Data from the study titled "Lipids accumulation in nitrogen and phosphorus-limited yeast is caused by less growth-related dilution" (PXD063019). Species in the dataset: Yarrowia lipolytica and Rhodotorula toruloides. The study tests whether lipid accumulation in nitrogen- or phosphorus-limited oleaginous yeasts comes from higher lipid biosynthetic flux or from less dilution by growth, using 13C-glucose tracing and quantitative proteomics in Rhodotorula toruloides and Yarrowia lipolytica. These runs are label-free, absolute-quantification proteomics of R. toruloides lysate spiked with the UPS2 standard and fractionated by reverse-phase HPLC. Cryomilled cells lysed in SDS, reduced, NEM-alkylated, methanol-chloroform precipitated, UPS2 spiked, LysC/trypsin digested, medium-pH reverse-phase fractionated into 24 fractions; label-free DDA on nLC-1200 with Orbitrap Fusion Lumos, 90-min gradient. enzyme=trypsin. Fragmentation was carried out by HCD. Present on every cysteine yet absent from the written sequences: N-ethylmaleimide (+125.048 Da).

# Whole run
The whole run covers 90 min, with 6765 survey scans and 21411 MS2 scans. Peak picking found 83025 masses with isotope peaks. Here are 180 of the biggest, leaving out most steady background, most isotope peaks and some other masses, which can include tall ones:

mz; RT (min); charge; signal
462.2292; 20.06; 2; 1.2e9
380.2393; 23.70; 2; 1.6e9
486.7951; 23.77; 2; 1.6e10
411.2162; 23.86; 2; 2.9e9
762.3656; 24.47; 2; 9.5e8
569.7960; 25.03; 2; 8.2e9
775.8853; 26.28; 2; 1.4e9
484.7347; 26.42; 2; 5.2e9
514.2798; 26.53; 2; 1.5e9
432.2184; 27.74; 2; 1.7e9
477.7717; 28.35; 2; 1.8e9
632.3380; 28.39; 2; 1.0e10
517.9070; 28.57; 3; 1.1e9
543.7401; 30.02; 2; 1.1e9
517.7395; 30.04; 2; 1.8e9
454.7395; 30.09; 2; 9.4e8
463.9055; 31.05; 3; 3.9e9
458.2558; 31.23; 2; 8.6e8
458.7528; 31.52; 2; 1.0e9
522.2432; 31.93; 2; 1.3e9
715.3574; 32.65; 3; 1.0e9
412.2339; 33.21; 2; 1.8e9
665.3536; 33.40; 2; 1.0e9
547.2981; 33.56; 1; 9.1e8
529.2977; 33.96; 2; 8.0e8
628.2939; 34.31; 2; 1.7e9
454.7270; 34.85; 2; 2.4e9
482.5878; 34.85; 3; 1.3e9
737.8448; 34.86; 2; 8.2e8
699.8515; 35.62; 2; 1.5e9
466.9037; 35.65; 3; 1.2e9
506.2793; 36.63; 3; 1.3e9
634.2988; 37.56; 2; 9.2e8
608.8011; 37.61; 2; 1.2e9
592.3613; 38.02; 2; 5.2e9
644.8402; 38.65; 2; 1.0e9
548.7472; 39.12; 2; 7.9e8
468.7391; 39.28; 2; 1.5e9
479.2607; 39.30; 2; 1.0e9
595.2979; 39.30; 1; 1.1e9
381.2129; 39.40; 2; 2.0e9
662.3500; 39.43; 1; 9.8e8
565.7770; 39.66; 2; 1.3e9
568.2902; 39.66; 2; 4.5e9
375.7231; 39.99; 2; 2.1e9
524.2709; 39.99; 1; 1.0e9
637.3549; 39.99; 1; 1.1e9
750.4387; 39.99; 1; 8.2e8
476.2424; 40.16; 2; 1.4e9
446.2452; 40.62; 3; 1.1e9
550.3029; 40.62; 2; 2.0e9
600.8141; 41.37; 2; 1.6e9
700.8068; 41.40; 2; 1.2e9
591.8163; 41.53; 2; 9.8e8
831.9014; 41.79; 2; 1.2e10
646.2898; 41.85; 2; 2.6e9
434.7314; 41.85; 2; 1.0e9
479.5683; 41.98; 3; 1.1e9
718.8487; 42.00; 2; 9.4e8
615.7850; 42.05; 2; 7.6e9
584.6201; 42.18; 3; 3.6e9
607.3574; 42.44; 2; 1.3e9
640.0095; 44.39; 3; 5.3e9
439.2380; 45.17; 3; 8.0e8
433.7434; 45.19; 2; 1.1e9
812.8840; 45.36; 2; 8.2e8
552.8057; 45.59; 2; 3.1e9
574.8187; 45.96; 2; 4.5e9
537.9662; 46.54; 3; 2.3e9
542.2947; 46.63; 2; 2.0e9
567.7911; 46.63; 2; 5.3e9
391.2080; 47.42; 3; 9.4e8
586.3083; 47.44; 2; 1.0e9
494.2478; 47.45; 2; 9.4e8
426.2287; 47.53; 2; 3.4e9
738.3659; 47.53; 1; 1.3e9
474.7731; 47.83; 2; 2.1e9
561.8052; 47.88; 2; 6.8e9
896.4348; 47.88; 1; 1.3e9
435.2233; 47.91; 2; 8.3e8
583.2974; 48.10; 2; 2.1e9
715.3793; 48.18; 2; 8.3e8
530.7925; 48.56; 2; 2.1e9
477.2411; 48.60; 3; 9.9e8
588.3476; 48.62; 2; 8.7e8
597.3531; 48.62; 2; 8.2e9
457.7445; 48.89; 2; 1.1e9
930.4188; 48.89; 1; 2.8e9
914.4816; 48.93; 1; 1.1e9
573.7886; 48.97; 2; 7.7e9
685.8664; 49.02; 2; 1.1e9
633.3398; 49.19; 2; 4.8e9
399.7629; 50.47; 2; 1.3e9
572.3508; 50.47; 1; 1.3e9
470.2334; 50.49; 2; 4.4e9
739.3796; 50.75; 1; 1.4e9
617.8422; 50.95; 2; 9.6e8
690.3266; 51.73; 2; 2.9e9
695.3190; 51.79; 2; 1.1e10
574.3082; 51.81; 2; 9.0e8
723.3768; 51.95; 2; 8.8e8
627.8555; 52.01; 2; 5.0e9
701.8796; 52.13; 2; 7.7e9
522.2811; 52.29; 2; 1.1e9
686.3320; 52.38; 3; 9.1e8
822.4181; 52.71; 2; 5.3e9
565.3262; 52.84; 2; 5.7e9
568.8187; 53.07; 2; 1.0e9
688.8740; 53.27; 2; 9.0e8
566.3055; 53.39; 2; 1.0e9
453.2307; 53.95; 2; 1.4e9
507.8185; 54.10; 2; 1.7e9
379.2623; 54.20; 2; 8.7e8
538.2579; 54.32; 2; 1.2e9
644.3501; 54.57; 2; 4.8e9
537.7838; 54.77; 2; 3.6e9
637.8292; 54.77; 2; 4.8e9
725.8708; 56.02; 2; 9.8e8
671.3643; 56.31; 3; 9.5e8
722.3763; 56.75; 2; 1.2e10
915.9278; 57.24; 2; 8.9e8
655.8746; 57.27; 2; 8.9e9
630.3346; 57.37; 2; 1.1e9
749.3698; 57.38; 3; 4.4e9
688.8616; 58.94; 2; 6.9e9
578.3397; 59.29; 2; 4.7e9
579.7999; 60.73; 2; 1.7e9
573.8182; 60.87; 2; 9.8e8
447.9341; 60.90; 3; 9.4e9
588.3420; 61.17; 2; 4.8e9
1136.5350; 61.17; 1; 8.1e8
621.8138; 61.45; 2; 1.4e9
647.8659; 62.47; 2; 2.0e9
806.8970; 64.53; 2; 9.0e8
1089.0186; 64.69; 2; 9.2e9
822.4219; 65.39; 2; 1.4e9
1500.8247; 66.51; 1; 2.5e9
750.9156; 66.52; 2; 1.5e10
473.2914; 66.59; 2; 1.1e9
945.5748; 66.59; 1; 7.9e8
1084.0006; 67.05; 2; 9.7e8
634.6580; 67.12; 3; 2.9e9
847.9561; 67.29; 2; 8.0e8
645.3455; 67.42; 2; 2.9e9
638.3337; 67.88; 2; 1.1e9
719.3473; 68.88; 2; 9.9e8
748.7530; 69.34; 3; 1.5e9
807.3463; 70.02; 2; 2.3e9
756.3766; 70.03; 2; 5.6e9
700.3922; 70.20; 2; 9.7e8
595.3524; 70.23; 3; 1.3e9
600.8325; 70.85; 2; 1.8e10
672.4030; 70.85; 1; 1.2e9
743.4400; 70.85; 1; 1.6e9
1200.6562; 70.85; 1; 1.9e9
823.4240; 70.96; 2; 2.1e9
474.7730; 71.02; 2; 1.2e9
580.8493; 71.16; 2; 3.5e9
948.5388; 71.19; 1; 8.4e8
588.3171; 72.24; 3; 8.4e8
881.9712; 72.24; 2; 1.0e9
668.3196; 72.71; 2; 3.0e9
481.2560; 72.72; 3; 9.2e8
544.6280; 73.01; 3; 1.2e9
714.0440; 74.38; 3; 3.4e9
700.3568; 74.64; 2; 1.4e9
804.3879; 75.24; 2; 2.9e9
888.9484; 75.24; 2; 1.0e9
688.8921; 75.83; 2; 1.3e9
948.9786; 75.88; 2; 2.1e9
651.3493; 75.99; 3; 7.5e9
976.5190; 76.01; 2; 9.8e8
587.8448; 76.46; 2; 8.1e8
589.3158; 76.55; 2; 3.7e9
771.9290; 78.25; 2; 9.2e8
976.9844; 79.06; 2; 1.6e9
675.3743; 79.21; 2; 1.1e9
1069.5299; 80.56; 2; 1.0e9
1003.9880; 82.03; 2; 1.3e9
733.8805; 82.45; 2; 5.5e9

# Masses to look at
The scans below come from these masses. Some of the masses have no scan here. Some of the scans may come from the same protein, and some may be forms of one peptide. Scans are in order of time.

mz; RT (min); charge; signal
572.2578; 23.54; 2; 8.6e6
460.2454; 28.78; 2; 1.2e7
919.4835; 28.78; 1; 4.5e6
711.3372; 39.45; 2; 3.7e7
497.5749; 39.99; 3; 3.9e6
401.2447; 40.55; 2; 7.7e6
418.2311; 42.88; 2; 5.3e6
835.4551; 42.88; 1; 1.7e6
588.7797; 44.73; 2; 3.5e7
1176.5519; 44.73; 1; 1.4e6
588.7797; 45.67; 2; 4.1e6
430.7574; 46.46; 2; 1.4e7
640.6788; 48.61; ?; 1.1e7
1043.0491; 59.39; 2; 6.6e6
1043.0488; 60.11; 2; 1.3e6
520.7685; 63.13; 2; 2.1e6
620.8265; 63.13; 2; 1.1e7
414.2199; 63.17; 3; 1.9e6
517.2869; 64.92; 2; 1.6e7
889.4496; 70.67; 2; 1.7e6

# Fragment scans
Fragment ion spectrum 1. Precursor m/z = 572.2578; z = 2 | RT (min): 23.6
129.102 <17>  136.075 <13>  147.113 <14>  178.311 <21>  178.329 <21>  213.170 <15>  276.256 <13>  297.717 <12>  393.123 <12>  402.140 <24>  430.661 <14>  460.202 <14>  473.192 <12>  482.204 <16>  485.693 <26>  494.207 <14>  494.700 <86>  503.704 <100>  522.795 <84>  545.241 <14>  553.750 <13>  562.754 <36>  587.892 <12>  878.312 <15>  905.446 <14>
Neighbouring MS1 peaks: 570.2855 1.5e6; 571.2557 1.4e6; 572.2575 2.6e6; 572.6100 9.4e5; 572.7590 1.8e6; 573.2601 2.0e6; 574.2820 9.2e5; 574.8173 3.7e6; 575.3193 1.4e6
Leading candidate: no reliable match

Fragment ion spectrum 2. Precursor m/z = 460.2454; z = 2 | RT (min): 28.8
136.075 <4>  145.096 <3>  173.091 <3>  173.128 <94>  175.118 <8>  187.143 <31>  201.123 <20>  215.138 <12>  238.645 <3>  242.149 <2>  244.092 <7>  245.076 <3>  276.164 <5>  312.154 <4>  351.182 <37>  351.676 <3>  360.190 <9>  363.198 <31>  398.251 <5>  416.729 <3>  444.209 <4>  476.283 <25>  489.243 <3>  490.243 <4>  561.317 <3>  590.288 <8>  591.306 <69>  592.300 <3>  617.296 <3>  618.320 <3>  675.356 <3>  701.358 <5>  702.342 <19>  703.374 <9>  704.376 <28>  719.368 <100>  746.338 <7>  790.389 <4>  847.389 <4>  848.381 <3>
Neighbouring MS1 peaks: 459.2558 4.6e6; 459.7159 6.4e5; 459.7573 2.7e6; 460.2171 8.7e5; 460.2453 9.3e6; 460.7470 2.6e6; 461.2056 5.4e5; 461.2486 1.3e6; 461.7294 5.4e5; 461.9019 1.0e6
Leading candidate: SLQDISTR, very strong
Protein: 1-phosphatidylinositol 4-kinase (AAT19DRAFT_9782, A0A2T0A0X7)
What each peak is: 173.128 [a2]; 175.118 [y1]; 201.123 [b2]; 238.645 [y4²⁺]; 242.149 [int. LQ]; 244.092 [int. QD]; 276.164 [y2]; 312.154 [b3-NH3]; 351.182 [y6-H2O²⁺]; 351.676 [y6-NH3²⁺]; 360.190 [y6²⁺]; 363.198 [y3]; 416.729 [y7²⁺]; 444.209 [b4]; 476.283 [y4]; 591.306 [y5]; 701.358 [y6-H2O]; 702.342 [y6-NH3]; 719.368 [y6]

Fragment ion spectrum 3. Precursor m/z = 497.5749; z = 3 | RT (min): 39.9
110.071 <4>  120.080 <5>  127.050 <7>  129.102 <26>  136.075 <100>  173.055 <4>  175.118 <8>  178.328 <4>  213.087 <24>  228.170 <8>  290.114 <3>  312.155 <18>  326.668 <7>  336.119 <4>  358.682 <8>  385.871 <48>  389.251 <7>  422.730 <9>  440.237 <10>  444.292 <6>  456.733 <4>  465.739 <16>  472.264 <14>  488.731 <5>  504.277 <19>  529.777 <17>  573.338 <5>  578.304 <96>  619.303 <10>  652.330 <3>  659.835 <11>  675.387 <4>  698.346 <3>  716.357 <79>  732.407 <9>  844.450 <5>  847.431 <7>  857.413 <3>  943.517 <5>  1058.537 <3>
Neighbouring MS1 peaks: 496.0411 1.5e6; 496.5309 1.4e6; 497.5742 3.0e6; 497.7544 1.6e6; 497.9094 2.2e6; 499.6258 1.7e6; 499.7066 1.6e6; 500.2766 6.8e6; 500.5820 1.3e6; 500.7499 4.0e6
Leading candidate: GDYPDVKPDDLTR, very strong
Protein: a variant or close relative of GDP/GTP exchange factor Sec2p (Rt10032_c09g3883, A0A511KJ09)
What each peak is: 136.075 [Imm-Y]; 173.055 [b2]; 175.118 [y1]; 213.087 [int. PD]; 228.170 [int. VK]; 312.155 [int. PDV]; 336.119 [b3]; 358.682 [y6²⁺]; 385.871 [y10³⁺]; 389.251 [y3]; 422.730 [y7²⁺]; 472.264 [y8²⁺]; 504.277 [y4]; 529.777 [y9²⁺]; 578.304 [y10²⁺]; 619.303 [y5]; 652.330 [int. PDVKPD]; 659.835 [y11²⁺]; 698.346 [y6-H2O]; 716.357 [y6]; 844.450 [y7]; 943.517 [y8]; 1058.537 [y9]

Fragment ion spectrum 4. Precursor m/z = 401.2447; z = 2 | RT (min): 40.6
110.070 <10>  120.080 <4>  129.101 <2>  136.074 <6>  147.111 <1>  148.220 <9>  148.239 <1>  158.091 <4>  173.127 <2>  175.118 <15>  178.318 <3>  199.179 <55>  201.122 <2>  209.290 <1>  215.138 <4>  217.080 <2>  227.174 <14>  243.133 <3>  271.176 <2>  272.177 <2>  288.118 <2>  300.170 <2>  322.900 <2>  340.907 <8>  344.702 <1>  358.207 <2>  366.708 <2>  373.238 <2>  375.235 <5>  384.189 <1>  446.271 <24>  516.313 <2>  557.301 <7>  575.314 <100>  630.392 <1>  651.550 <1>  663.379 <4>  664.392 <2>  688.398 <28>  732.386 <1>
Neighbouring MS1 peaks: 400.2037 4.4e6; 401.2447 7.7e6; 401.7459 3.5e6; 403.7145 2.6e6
Leading candidate: LLEASLR, strong
Protein: BY PROTMAP: gi|647394883|emb|CDR36117.1| RHTO0S01e14576g1_1 [Rhodosporidium toruloides] (FGENESH: predicted gene_1.206, A0A0K3C7C5)
What each peak is: 158.091 [y1-NH3]; 173.127 [int. SL-CO]; 175.118 [y1]; 199.179 [a2]; 201.122 [int. SL]; 215.138 [int. LE-CO]; 227.174 [b2]; 243.133 [int. LE]; 271.176 [y2-NH3]; 288.118 [int. EAS]; 344.702 [y6²⁺]; 358.207 [y3-NH3]; 375.235 [y3]; 446.271 [y4]; 557.301 [y5-H2O]; 575.314 [y5]; 688.398 [y6]

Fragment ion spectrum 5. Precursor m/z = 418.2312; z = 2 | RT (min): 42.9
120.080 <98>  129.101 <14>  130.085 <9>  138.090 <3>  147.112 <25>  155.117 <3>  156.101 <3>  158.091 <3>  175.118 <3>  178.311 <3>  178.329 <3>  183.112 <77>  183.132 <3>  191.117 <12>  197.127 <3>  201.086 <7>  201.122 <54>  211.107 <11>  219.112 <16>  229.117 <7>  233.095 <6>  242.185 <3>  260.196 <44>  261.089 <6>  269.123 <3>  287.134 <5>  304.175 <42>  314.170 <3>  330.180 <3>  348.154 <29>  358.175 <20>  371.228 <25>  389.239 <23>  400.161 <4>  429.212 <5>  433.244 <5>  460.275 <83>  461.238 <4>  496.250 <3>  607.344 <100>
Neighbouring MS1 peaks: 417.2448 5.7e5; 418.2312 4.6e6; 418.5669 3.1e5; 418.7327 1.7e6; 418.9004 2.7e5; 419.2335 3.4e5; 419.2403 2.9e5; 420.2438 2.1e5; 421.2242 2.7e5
Leading candidate: EVFAEIK, very strong
Protein: BY PROTMAP: gi|472588017|gb|EMS25513.1| PH domain containing protein [Rhodosporidium toruloides NP11] gi|647401479|emb|CDR47744.1| RHTO0S15e01442g1_1 [Rhodosporidium toruloides] (FGENESH: predicted gene_7.474, A0A0K3CH19)
What each peak is: 120.080 [Imm-F]; 129.101 [y1-H2O]; 130.085 [y1-NH3]; 147.112 [y1]; 191.117 [int. FA-CO]; 201.086 [int. AE]; 201.122 [a2]; 211.107 [b2-H2O]; 219.112 [int. FA]; 229.117 [b2]; 242.185 [y2-H2O]; 260.196 [y2]; 304.175 [y5²⁺]; 314.170 [int. AEI]; 348.154 [int. FAE]; 358.175 [b3-H2O]; 371.228 [y3-H2O]; 389.239 [y3]; 429.212 [b4-H2O]; 460.275 [y4]; 461.238 [int. FAEI]; 607.344 [y5]

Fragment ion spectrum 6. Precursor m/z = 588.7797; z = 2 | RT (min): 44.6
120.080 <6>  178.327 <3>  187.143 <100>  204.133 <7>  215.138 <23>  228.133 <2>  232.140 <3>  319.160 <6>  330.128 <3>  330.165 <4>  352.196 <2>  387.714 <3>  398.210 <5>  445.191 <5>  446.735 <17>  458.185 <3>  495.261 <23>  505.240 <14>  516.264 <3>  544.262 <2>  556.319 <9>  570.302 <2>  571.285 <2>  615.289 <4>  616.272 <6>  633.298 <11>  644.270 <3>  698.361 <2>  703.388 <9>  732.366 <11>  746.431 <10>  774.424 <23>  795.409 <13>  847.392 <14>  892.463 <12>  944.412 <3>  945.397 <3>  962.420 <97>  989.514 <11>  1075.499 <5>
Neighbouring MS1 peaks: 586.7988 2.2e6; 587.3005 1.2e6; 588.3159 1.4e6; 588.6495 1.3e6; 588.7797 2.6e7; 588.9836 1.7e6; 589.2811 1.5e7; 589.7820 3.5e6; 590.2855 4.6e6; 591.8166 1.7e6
Leading candidate: TLDDVQWDGK, very strong
Protein: BY PROTMAP: gi|472588017|gb|EMS25513.1| PH domain containing protein [Rhodosporidium toruloides NP11] gi|647401479|emb|CDR47744.1| RHTO0S15e01442g1_1 [Rhodosporidium toruloides] (FGENESH: predicted gene_7.474, A0A0K3CH19)
What each peak is: 187.143 [a2]; 204.133 [y2]; 215.138 [b2]; 228.133 [int. VQ]; 319.160 [y3]; 330.128 [int. DDV]; 330.165 [b3]; 445.191 [b4]; 458.185 [int. DDVQ]; 505.240 [y4]; 516.264 [a5]; 544.262 [b5]; 615.289 [y5-H2O]; 616.272 [y5-NH3]; 633.298 [y5]; 732.366 [y6]; 847.392 [y7]; 944.412 [y8-H2O]; 945.397 [y8-NH3]; 962.420 [y8]; 1075.499 [y9]
Another precursor seems to contribute: RASLQFAPPPAGPNSPR/3 at m/z 588.32, with 556.319 [b5]; 570.302 [y5]; 698.361 [y7]; 703.388 [b6]; 774.424 [b7]; 795.409 [y8]; 892.463 [y9]; 989.514 [y10]

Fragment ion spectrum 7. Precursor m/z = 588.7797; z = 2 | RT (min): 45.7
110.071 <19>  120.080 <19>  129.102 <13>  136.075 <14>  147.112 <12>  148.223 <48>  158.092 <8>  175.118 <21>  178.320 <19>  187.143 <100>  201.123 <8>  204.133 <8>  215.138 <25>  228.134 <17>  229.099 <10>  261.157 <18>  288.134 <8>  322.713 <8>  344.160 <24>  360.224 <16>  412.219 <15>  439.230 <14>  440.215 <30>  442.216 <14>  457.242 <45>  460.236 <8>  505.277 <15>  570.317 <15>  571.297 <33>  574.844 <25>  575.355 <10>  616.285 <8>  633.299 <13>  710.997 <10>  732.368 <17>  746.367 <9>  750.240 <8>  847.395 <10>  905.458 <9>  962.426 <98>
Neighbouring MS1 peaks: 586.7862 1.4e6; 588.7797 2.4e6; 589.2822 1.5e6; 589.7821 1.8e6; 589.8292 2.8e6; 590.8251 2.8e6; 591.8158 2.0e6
The same precursor as scan 6. Shared peaks include scan 6's b2, y2, y5, y6, y7 and y8.
Leading candidate: TLDDVQWDGK, very strong
Protein: BY PROTMAP: gi|472588017|gb|EMS25513.1| PH domain containing protein [Rhodosporidium toruloides NP11] gi|647401479|emb|CDR47744.1| RHTO0S15e01442g1_1 [Rhodosporidium toruloides] (FGENESH: predicted gene_7.474, A0A0K3CH19)
What each peak is: 129.102 [y1-H2O]; 147.112 [y1]; 187.143 [a2]; 204.133 [y2]; 215.138 [b2]; 633.299 [y5]; 732.368 [y6]; 847.395 [y7]; 962.426 [y8]

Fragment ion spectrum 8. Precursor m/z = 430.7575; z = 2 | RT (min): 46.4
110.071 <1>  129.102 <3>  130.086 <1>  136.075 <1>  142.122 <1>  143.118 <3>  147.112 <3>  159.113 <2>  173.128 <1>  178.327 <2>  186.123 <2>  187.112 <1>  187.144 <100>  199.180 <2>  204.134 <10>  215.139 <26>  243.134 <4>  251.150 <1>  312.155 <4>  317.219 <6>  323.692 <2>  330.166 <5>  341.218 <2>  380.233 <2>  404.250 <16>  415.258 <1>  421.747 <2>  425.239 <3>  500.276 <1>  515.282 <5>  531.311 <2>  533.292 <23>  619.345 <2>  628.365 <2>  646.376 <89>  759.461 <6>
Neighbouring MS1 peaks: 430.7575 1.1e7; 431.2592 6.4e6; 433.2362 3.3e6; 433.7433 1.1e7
Leading candidate: TLIESLGK, very strong
Protein: BY PROTMAP: gi|472588017|gb|EMS25513.1| PH domain containing protein [Rhodosporidium toruloides NP11] gi|647401479|emb|CDR47744.1| RHTO0S15e01442g1_1 [Rhodosporidium toruloides] (FGENESH: predicted gene_7.474, A0A0K3CH19)
What each peak is: 129.102 [y1-H2O]; 130.086 [y1-NH3]; 147.112 [y1]; 186.123 [y2-H2O]; 187.144 [a2]; 204.134 [y2]; 215.139 [b2]; 243.134 [int. IE]; 312.155 [int. IES-H2O]; 317.219 [y3]; 323.692 [y6²⁺]; 330.166 [int. IES]; 380.233 [y7²⁺]; 404.250 [y4]; 515.282 [y5-H2O]; 533.292 [y5]; 628.365 [y6-H2O]; 646.376 [y6]; 759.461 [y7]

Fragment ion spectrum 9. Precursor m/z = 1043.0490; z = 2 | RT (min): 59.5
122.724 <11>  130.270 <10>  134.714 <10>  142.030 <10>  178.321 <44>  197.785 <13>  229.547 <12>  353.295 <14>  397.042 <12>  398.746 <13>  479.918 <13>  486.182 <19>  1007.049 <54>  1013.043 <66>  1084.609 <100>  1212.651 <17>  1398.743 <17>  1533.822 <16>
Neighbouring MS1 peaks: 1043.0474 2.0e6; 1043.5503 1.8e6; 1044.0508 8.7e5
Leading candidate: VASASSALDAQPGNVSLAATVR, weak
Protein: BY PROTMAP: gi|647394883|emb|CDR36117.1| RHTO0S01e14576g1_1 [Rhodosporidium toruloides] (FGENESH: predicted gene_1.206, A0A0K3C7C5), if the peptide is right
What each peak is: 1084.609 [y11]; 1212.651 [y12]; 1398.743 [y14]

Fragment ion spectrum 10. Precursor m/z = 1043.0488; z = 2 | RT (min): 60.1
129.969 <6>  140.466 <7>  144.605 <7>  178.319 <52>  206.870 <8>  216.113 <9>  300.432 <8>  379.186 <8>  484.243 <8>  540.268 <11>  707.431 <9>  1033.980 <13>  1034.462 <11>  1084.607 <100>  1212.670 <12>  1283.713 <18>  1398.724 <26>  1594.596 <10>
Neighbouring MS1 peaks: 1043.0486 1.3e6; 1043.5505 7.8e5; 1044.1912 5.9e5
Leading candidate: VASASSALDAQPGNVSLAATVR, weak
Protein: BY PROTMAP: gi|647394883|emb|CDR36117.1| RHTO0S01e14576g1_1 [Rhodosporidium toruloides] (FGENESH: predicted gene_1.206, A0A0K3C7C5), if the peptide is right
What each peak is: 1084.607 [y11]; 1212.670 [y12]; 1283.713 [y13]; 1398.724 [y14]

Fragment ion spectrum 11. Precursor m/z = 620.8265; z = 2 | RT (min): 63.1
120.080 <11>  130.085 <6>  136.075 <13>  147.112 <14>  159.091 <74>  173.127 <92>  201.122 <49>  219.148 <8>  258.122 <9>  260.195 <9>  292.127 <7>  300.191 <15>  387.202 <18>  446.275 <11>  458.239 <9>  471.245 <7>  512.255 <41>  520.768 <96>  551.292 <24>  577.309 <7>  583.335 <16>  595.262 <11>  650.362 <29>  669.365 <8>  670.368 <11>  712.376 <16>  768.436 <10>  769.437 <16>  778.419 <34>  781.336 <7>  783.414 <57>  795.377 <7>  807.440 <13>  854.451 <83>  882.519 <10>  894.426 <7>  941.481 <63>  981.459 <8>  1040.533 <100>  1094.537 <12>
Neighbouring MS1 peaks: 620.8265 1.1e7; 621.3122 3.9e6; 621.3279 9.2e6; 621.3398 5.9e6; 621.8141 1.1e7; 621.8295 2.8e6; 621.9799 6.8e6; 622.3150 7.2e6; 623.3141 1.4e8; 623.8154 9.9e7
Leading candidate: SLWAAEHWLK, very strong
Protein: BY PROTMAP: gi|647394883|emb|CDR36117.1| RHTO0S01e14576g1_1 [Rhodosporidium toruloides] (FGENESH: predicted gene_1.206, A0A0K3C7C5)
What each peak is: 130.085 [y1-NH3]; 147.112 [y1]; 159.091 [Imm-W]; 173.127 [a2]; 201.122 [b2]; 258.122 [int. WA]; 260.195 [y2]; 387.202 [b3]; 446.275 [y3]; 458.239 [b4]; 512.255 [y8-NH3²⁺]; 520.768 [y8²⁺]; 577.309 [y9²⁺]; 583.335 [y4]; 712.376 [y5]; 783.414 [y6]; 795.377 [b7]; 854.451 [y7]; 981.459 [b8]; 1040.533 [y8]; 1094.537 [b9]

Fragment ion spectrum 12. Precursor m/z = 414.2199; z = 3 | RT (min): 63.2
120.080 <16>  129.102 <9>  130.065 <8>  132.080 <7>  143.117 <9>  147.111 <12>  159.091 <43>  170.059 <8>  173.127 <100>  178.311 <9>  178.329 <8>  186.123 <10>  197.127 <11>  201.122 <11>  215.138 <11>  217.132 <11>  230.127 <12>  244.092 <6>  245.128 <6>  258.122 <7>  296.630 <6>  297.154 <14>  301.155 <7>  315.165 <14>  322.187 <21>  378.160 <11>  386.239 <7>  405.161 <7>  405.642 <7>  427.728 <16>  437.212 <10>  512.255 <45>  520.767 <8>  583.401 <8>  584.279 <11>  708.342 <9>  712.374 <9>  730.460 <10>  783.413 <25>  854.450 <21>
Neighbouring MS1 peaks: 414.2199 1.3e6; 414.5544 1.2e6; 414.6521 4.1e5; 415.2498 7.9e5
The same neutral mass as scan 11, at another charge and at about the same time. The peaks in common include that scan's b2, y1, y5, y6, y7 and y8²⁺.
Leading candidate: SLWAAEHWLK, very strong
Protein: BY PROTMAP: gi|647394883|emb|CDR36117.1| RHTO0S01e14576g1_1 [Rhodosporidium toruloides] (FGENESH: predicted gene_1.206, A0A0K3C7C5)
What each peak is: 129.102 [y1-H2O]; 147.111 [y1]; 159.091 [Imm-W]; 173.127 [a2]; 201.122 [b2]; 230.127 [int. WA-CO]; 258.122 [int. WA]; 427.728 [y7²⁺]; 512.255 [y8-NH3²⁺]; 520.767 [y8²⁺]; 712.374 [y5]; 783.413 [y6]; 854.450 [y7]

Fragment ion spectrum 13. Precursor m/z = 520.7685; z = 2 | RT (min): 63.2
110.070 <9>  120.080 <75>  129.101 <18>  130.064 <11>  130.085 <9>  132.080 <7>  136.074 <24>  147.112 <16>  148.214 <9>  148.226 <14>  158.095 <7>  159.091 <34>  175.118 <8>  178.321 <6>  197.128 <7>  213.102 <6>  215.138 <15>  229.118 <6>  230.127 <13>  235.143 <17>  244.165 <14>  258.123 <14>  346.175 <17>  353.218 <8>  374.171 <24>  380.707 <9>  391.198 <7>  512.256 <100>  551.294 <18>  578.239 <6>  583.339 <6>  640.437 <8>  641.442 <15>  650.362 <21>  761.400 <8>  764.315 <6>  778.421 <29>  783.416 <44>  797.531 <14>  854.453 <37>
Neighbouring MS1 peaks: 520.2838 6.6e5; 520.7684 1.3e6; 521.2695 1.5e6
Against scan 12, the neutral mass is about 200.12 Da lighter. Shared peaks include scan 12's y1, y6 and y7.
Leading candidate: WAAEHWLK, strong
Protein: BY PROTMAP: gi|647394883|emb|CDR36117.1| RHTO0S01e14576g1_1 [Rhodosporidium toruloides] (FGENESH: predicted gene_1.206, A0A0K3C7C5)
What each peak is: 110.070 [Imm-H]; 129.101 [y1-H2O]; 130.085 [y1-NH3]; 147.112 [y1]; 159.091 [Imm-W]; 230.127 [a2]; 258.123 [b2]; 512.256 [prec-NH3²⁺]; 583.339 [y4]; 783.416 [y6]; 854.453 [y7]

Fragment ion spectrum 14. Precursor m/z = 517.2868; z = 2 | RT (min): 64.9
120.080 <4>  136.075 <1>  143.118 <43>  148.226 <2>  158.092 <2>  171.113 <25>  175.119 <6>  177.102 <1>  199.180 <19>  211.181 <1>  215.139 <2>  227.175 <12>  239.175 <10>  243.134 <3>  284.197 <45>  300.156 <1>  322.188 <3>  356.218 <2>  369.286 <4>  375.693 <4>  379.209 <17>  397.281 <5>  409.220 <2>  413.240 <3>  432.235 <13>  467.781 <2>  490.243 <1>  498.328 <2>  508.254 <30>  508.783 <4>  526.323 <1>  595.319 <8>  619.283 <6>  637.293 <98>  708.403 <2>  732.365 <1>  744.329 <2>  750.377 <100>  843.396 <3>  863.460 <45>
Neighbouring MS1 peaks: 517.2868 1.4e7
Leading candidate: GLLLEEGFR, very strong
Protein: GDP/GTP exchange factor Sec2p (Rt10032_c09g3883, A0A511KJ09)
What each peak is: 120.080 [Imm-F]; 143.118 [a2]; 158.092 [y1-NH3]; 171.113 [b2]; 175.119 [y1]; 199.180 [int. LL-CO]; 215.139 [int. LE-CO]; 227.175 [int. LL]; 243.134 [int. LE]; 284.197 [b3]; 322.188 [y2]; 356.218 [int. LLE]; 369.286 [a4]; 375.693 [y6²⁺]; 379.209 [y3]; 397.281 [b4]; 432.235 [y7²⁺]; 490.243 [y4-H2O]; 498.328 [a5]; 508.254 [y4]; 526.323 [b5]; 619.283 [y5-H2O]; 637.293 [y5]; 732.365 [y6-H2O]; 750.377 [y6]; 863.460 [y7]

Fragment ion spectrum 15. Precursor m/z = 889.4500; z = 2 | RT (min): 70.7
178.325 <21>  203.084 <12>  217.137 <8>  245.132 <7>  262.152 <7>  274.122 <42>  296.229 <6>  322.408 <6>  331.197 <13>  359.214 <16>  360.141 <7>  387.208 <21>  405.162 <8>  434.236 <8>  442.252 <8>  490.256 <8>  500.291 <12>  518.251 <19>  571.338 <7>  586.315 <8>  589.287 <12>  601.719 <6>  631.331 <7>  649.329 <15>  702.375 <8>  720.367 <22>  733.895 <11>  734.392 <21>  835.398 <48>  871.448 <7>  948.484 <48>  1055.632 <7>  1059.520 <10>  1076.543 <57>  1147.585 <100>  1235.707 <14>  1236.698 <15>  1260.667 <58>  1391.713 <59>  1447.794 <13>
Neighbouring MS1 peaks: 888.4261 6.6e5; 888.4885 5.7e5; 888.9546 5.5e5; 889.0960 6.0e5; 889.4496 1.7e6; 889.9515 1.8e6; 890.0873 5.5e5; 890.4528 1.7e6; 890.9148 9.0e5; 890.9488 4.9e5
Leading candidate: MAAIMLAQLDASQTASR, very strong
Protein: 1-phosphatidylinositol 4-kinase (AAT19DRAFT_9782, A0A2T0A0X7)
What each peak is: 203.084 [b2]; 217.137 [int. IM-CO]; 245.132 [int. IM]; 262.152 [y2]; 274.122 [b3]; 359.214 [a4]; 387.208 [b4]; 434.236 [y4]; 490.256 [a5]; 518.251 [b5]; 631.331 [b6]; 649.329 [y6]; 702.375 [b7]; 720.367 [y7]; 835.398 [y8]; 948.484 [y9]; 1059.520 [y10-NH3]; 1076.543 [y10]; 1147.585 [y11]; 1260.667 [y12]; 1391.713 [y13]

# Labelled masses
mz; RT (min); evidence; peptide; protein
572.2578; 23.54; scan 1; unassigned; -
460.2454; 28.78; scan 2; SLQDISTR; 1-phosphatidylinositol 4-kinase (A0A2T0A0X7)
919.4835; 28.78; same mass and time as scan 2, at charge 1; SLQDISTR; 1-phosphatidylinositol 4-kinase (A0A2T0A0X7)
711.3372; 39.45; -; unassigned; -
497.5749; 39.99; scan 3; GDYPDVKPDDLTR; a variant or close relative of GDP/GTP exchange factor Sec2p (A0A511KJ09)
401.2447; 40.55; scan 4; LLEASLR; BY PROTMAP: gi|647394883|emb|CDR36117.1| RHTO0S01e14576g1_1 [Rhodosporidium toruloides] (A0A0K3C7C5)
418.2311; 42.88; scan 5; EVFAEIK; BY PROTMAP: gi|472588017|gb|EMS25513.1| PH domain containing protein [Rhodosporidium toruloides NP11] gi|647401479|emb|CDR47744.1| RHTO0S15e01442g1_1 [Rhodosporidium toruloides] (A0A0K3CH19)
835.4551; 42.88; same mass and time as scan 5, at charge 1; EVFAEIK; BY PROTMAP: gi|472588017|gb|EMS25513.1| PH domain containing protein [Rhodosporidium toruloides NP11] gi|647401479|emb|CDR47744.1| RHTO0S15e01442g1_1 [Rhodosporidium toruloides] (A0A0K3CH19)
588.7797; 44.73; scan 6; TLDDVQWDGK; BY PROTMAP: gi|472588017|gb|EMS25513.1| PH domain containing protein [Rhodosporidium toruloides NP11] gi|647401479|emb|CDR47744.1| RHTO0S15e01442g1_1 [Rhodosporidium toruloides] (A0A0K3CH19)
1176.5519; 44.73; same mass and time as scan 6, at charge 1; TLDDVQWDGK; BY PROTMAP: gi|472588017|gb|EMS25513.1| PH domain containing protein [Rhodosporidium toruloides NP11] gi|647401479|emb|CDR47744.1| RHTO0S15e01442g1_1 [Rhodosporidium toruloides] (A0A0K3CH19)
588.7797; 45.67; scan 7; TLDDVQWDGK; BY PROTMAP: gi|472588017|gb|EMS25513.1| PH domain containing protein [Rhodosporidium toruloides NP11] gi|647401479|emb|CDR47744.1| RHTO0S15e01442g1_1 [Rhodosporidium toruloides] (A0A0K3CH19)
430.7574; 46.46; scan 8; TLIESLGK; BY PROTMAP: gi|472588017|gb|EMS25513.1| PH domain containing protein [Rhodosporidium toruloides NP11] gi|647401479|emb|CDR47744.1| RHTO0S15e01442g1_1 [Rhodosporidium toruloides] (A0A0K3CH19)
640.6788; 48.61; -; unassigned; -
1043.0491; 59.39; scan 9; VASASSALDAQPGNVSLAATVR (uncertain); BY PROTMAP: gi|647394883|emb|CDR36117.1| RHTO0S01e14576g1_1 [Rhodosporidium toruloides] (A0A0K3C7C5), if the peptide is right
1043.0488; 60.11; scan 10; VASASSALDAQPGNVSLAATVR (uncertain); BY PROTMAP: gi|647394883|emb|CDR36117.1| RHTO0S01e14576g1_1 [Rhodosporidium toruloides] (A0A0K3C7C5), if the peptide is right
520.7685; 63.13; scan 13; WAAEHWLK; BY PROTMAP: gi|647394883|emb|CDR36117.1| RHTO0S01e14576g1_1 [Rhodosporidium toruloides] (A0A0K3C7C5)
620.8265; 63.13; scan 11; SLWAAEHWLK; BY PROTMAP: gi|647394883|emb|CDR36117.1| RHTO0S01e14576g1_1 [Rhodosporidium toruloides] (A0A0K3C7C5)
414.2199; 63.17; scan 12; SLWAAEHWLK; BY PROTMAP: gi|647394883|emb|CDR36117.1| RHTO0S01e14576g1_1 [Rhodosporidium toruloides] (A0A0K3C7C5)
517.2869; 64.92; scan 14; GLLLEEGFR; GDP/GTP exchange factor Sec2p (A0A511KJ09)
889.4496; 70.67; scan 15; MAAIMLAQLDASQTASR; 1-phosphatidylinositol 4-kinase (A0A2T0A0X7)

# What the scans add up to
- Scans 2 and 15: 2 peptides of 1-phosphatidylinositol 4-kinase (AAT19DRAFT_9782, A0A2T0A0X7). These scans cover residues 421-428 and 760-776 of its 1270 residues.
- Scans 3 and 14: 2 peptides of GDP/GTP exchange factor Sec2p (Rt10032_c09g3883, A0A511KJ09) or of its close relatives.
- Scans 4, 11, 12 and 13: 3 peptides of BY PROTMAP: gi|647394883|emb|CDR36117.1| RHTO0S01e14576g1_1 [Rhodosporidium toruloides] (FGENESH: predicted gene_1.206, A0A0K3C7C5). These scans cover residues 145-151 and 1090-1099 of its 1540 residues. Scans 9 and 10 may belong here too.
- Scans 5, 6, 7 and 8: 3 peptides of BY PROTMAP: gi|472588017|gb|EMS25513.1| PH domain containing protein [Rhodosporidium toruloides NP11] gi|647401479|emb|CDR47744.1| RHTO0S15e01442g1_1 [Rhodosporidium toruloides] (FGENESH: predicted gene_7.474, A0A0K3CH19). These scans cover residues 272-278, 333-342 and 463-470 of its 855 residues.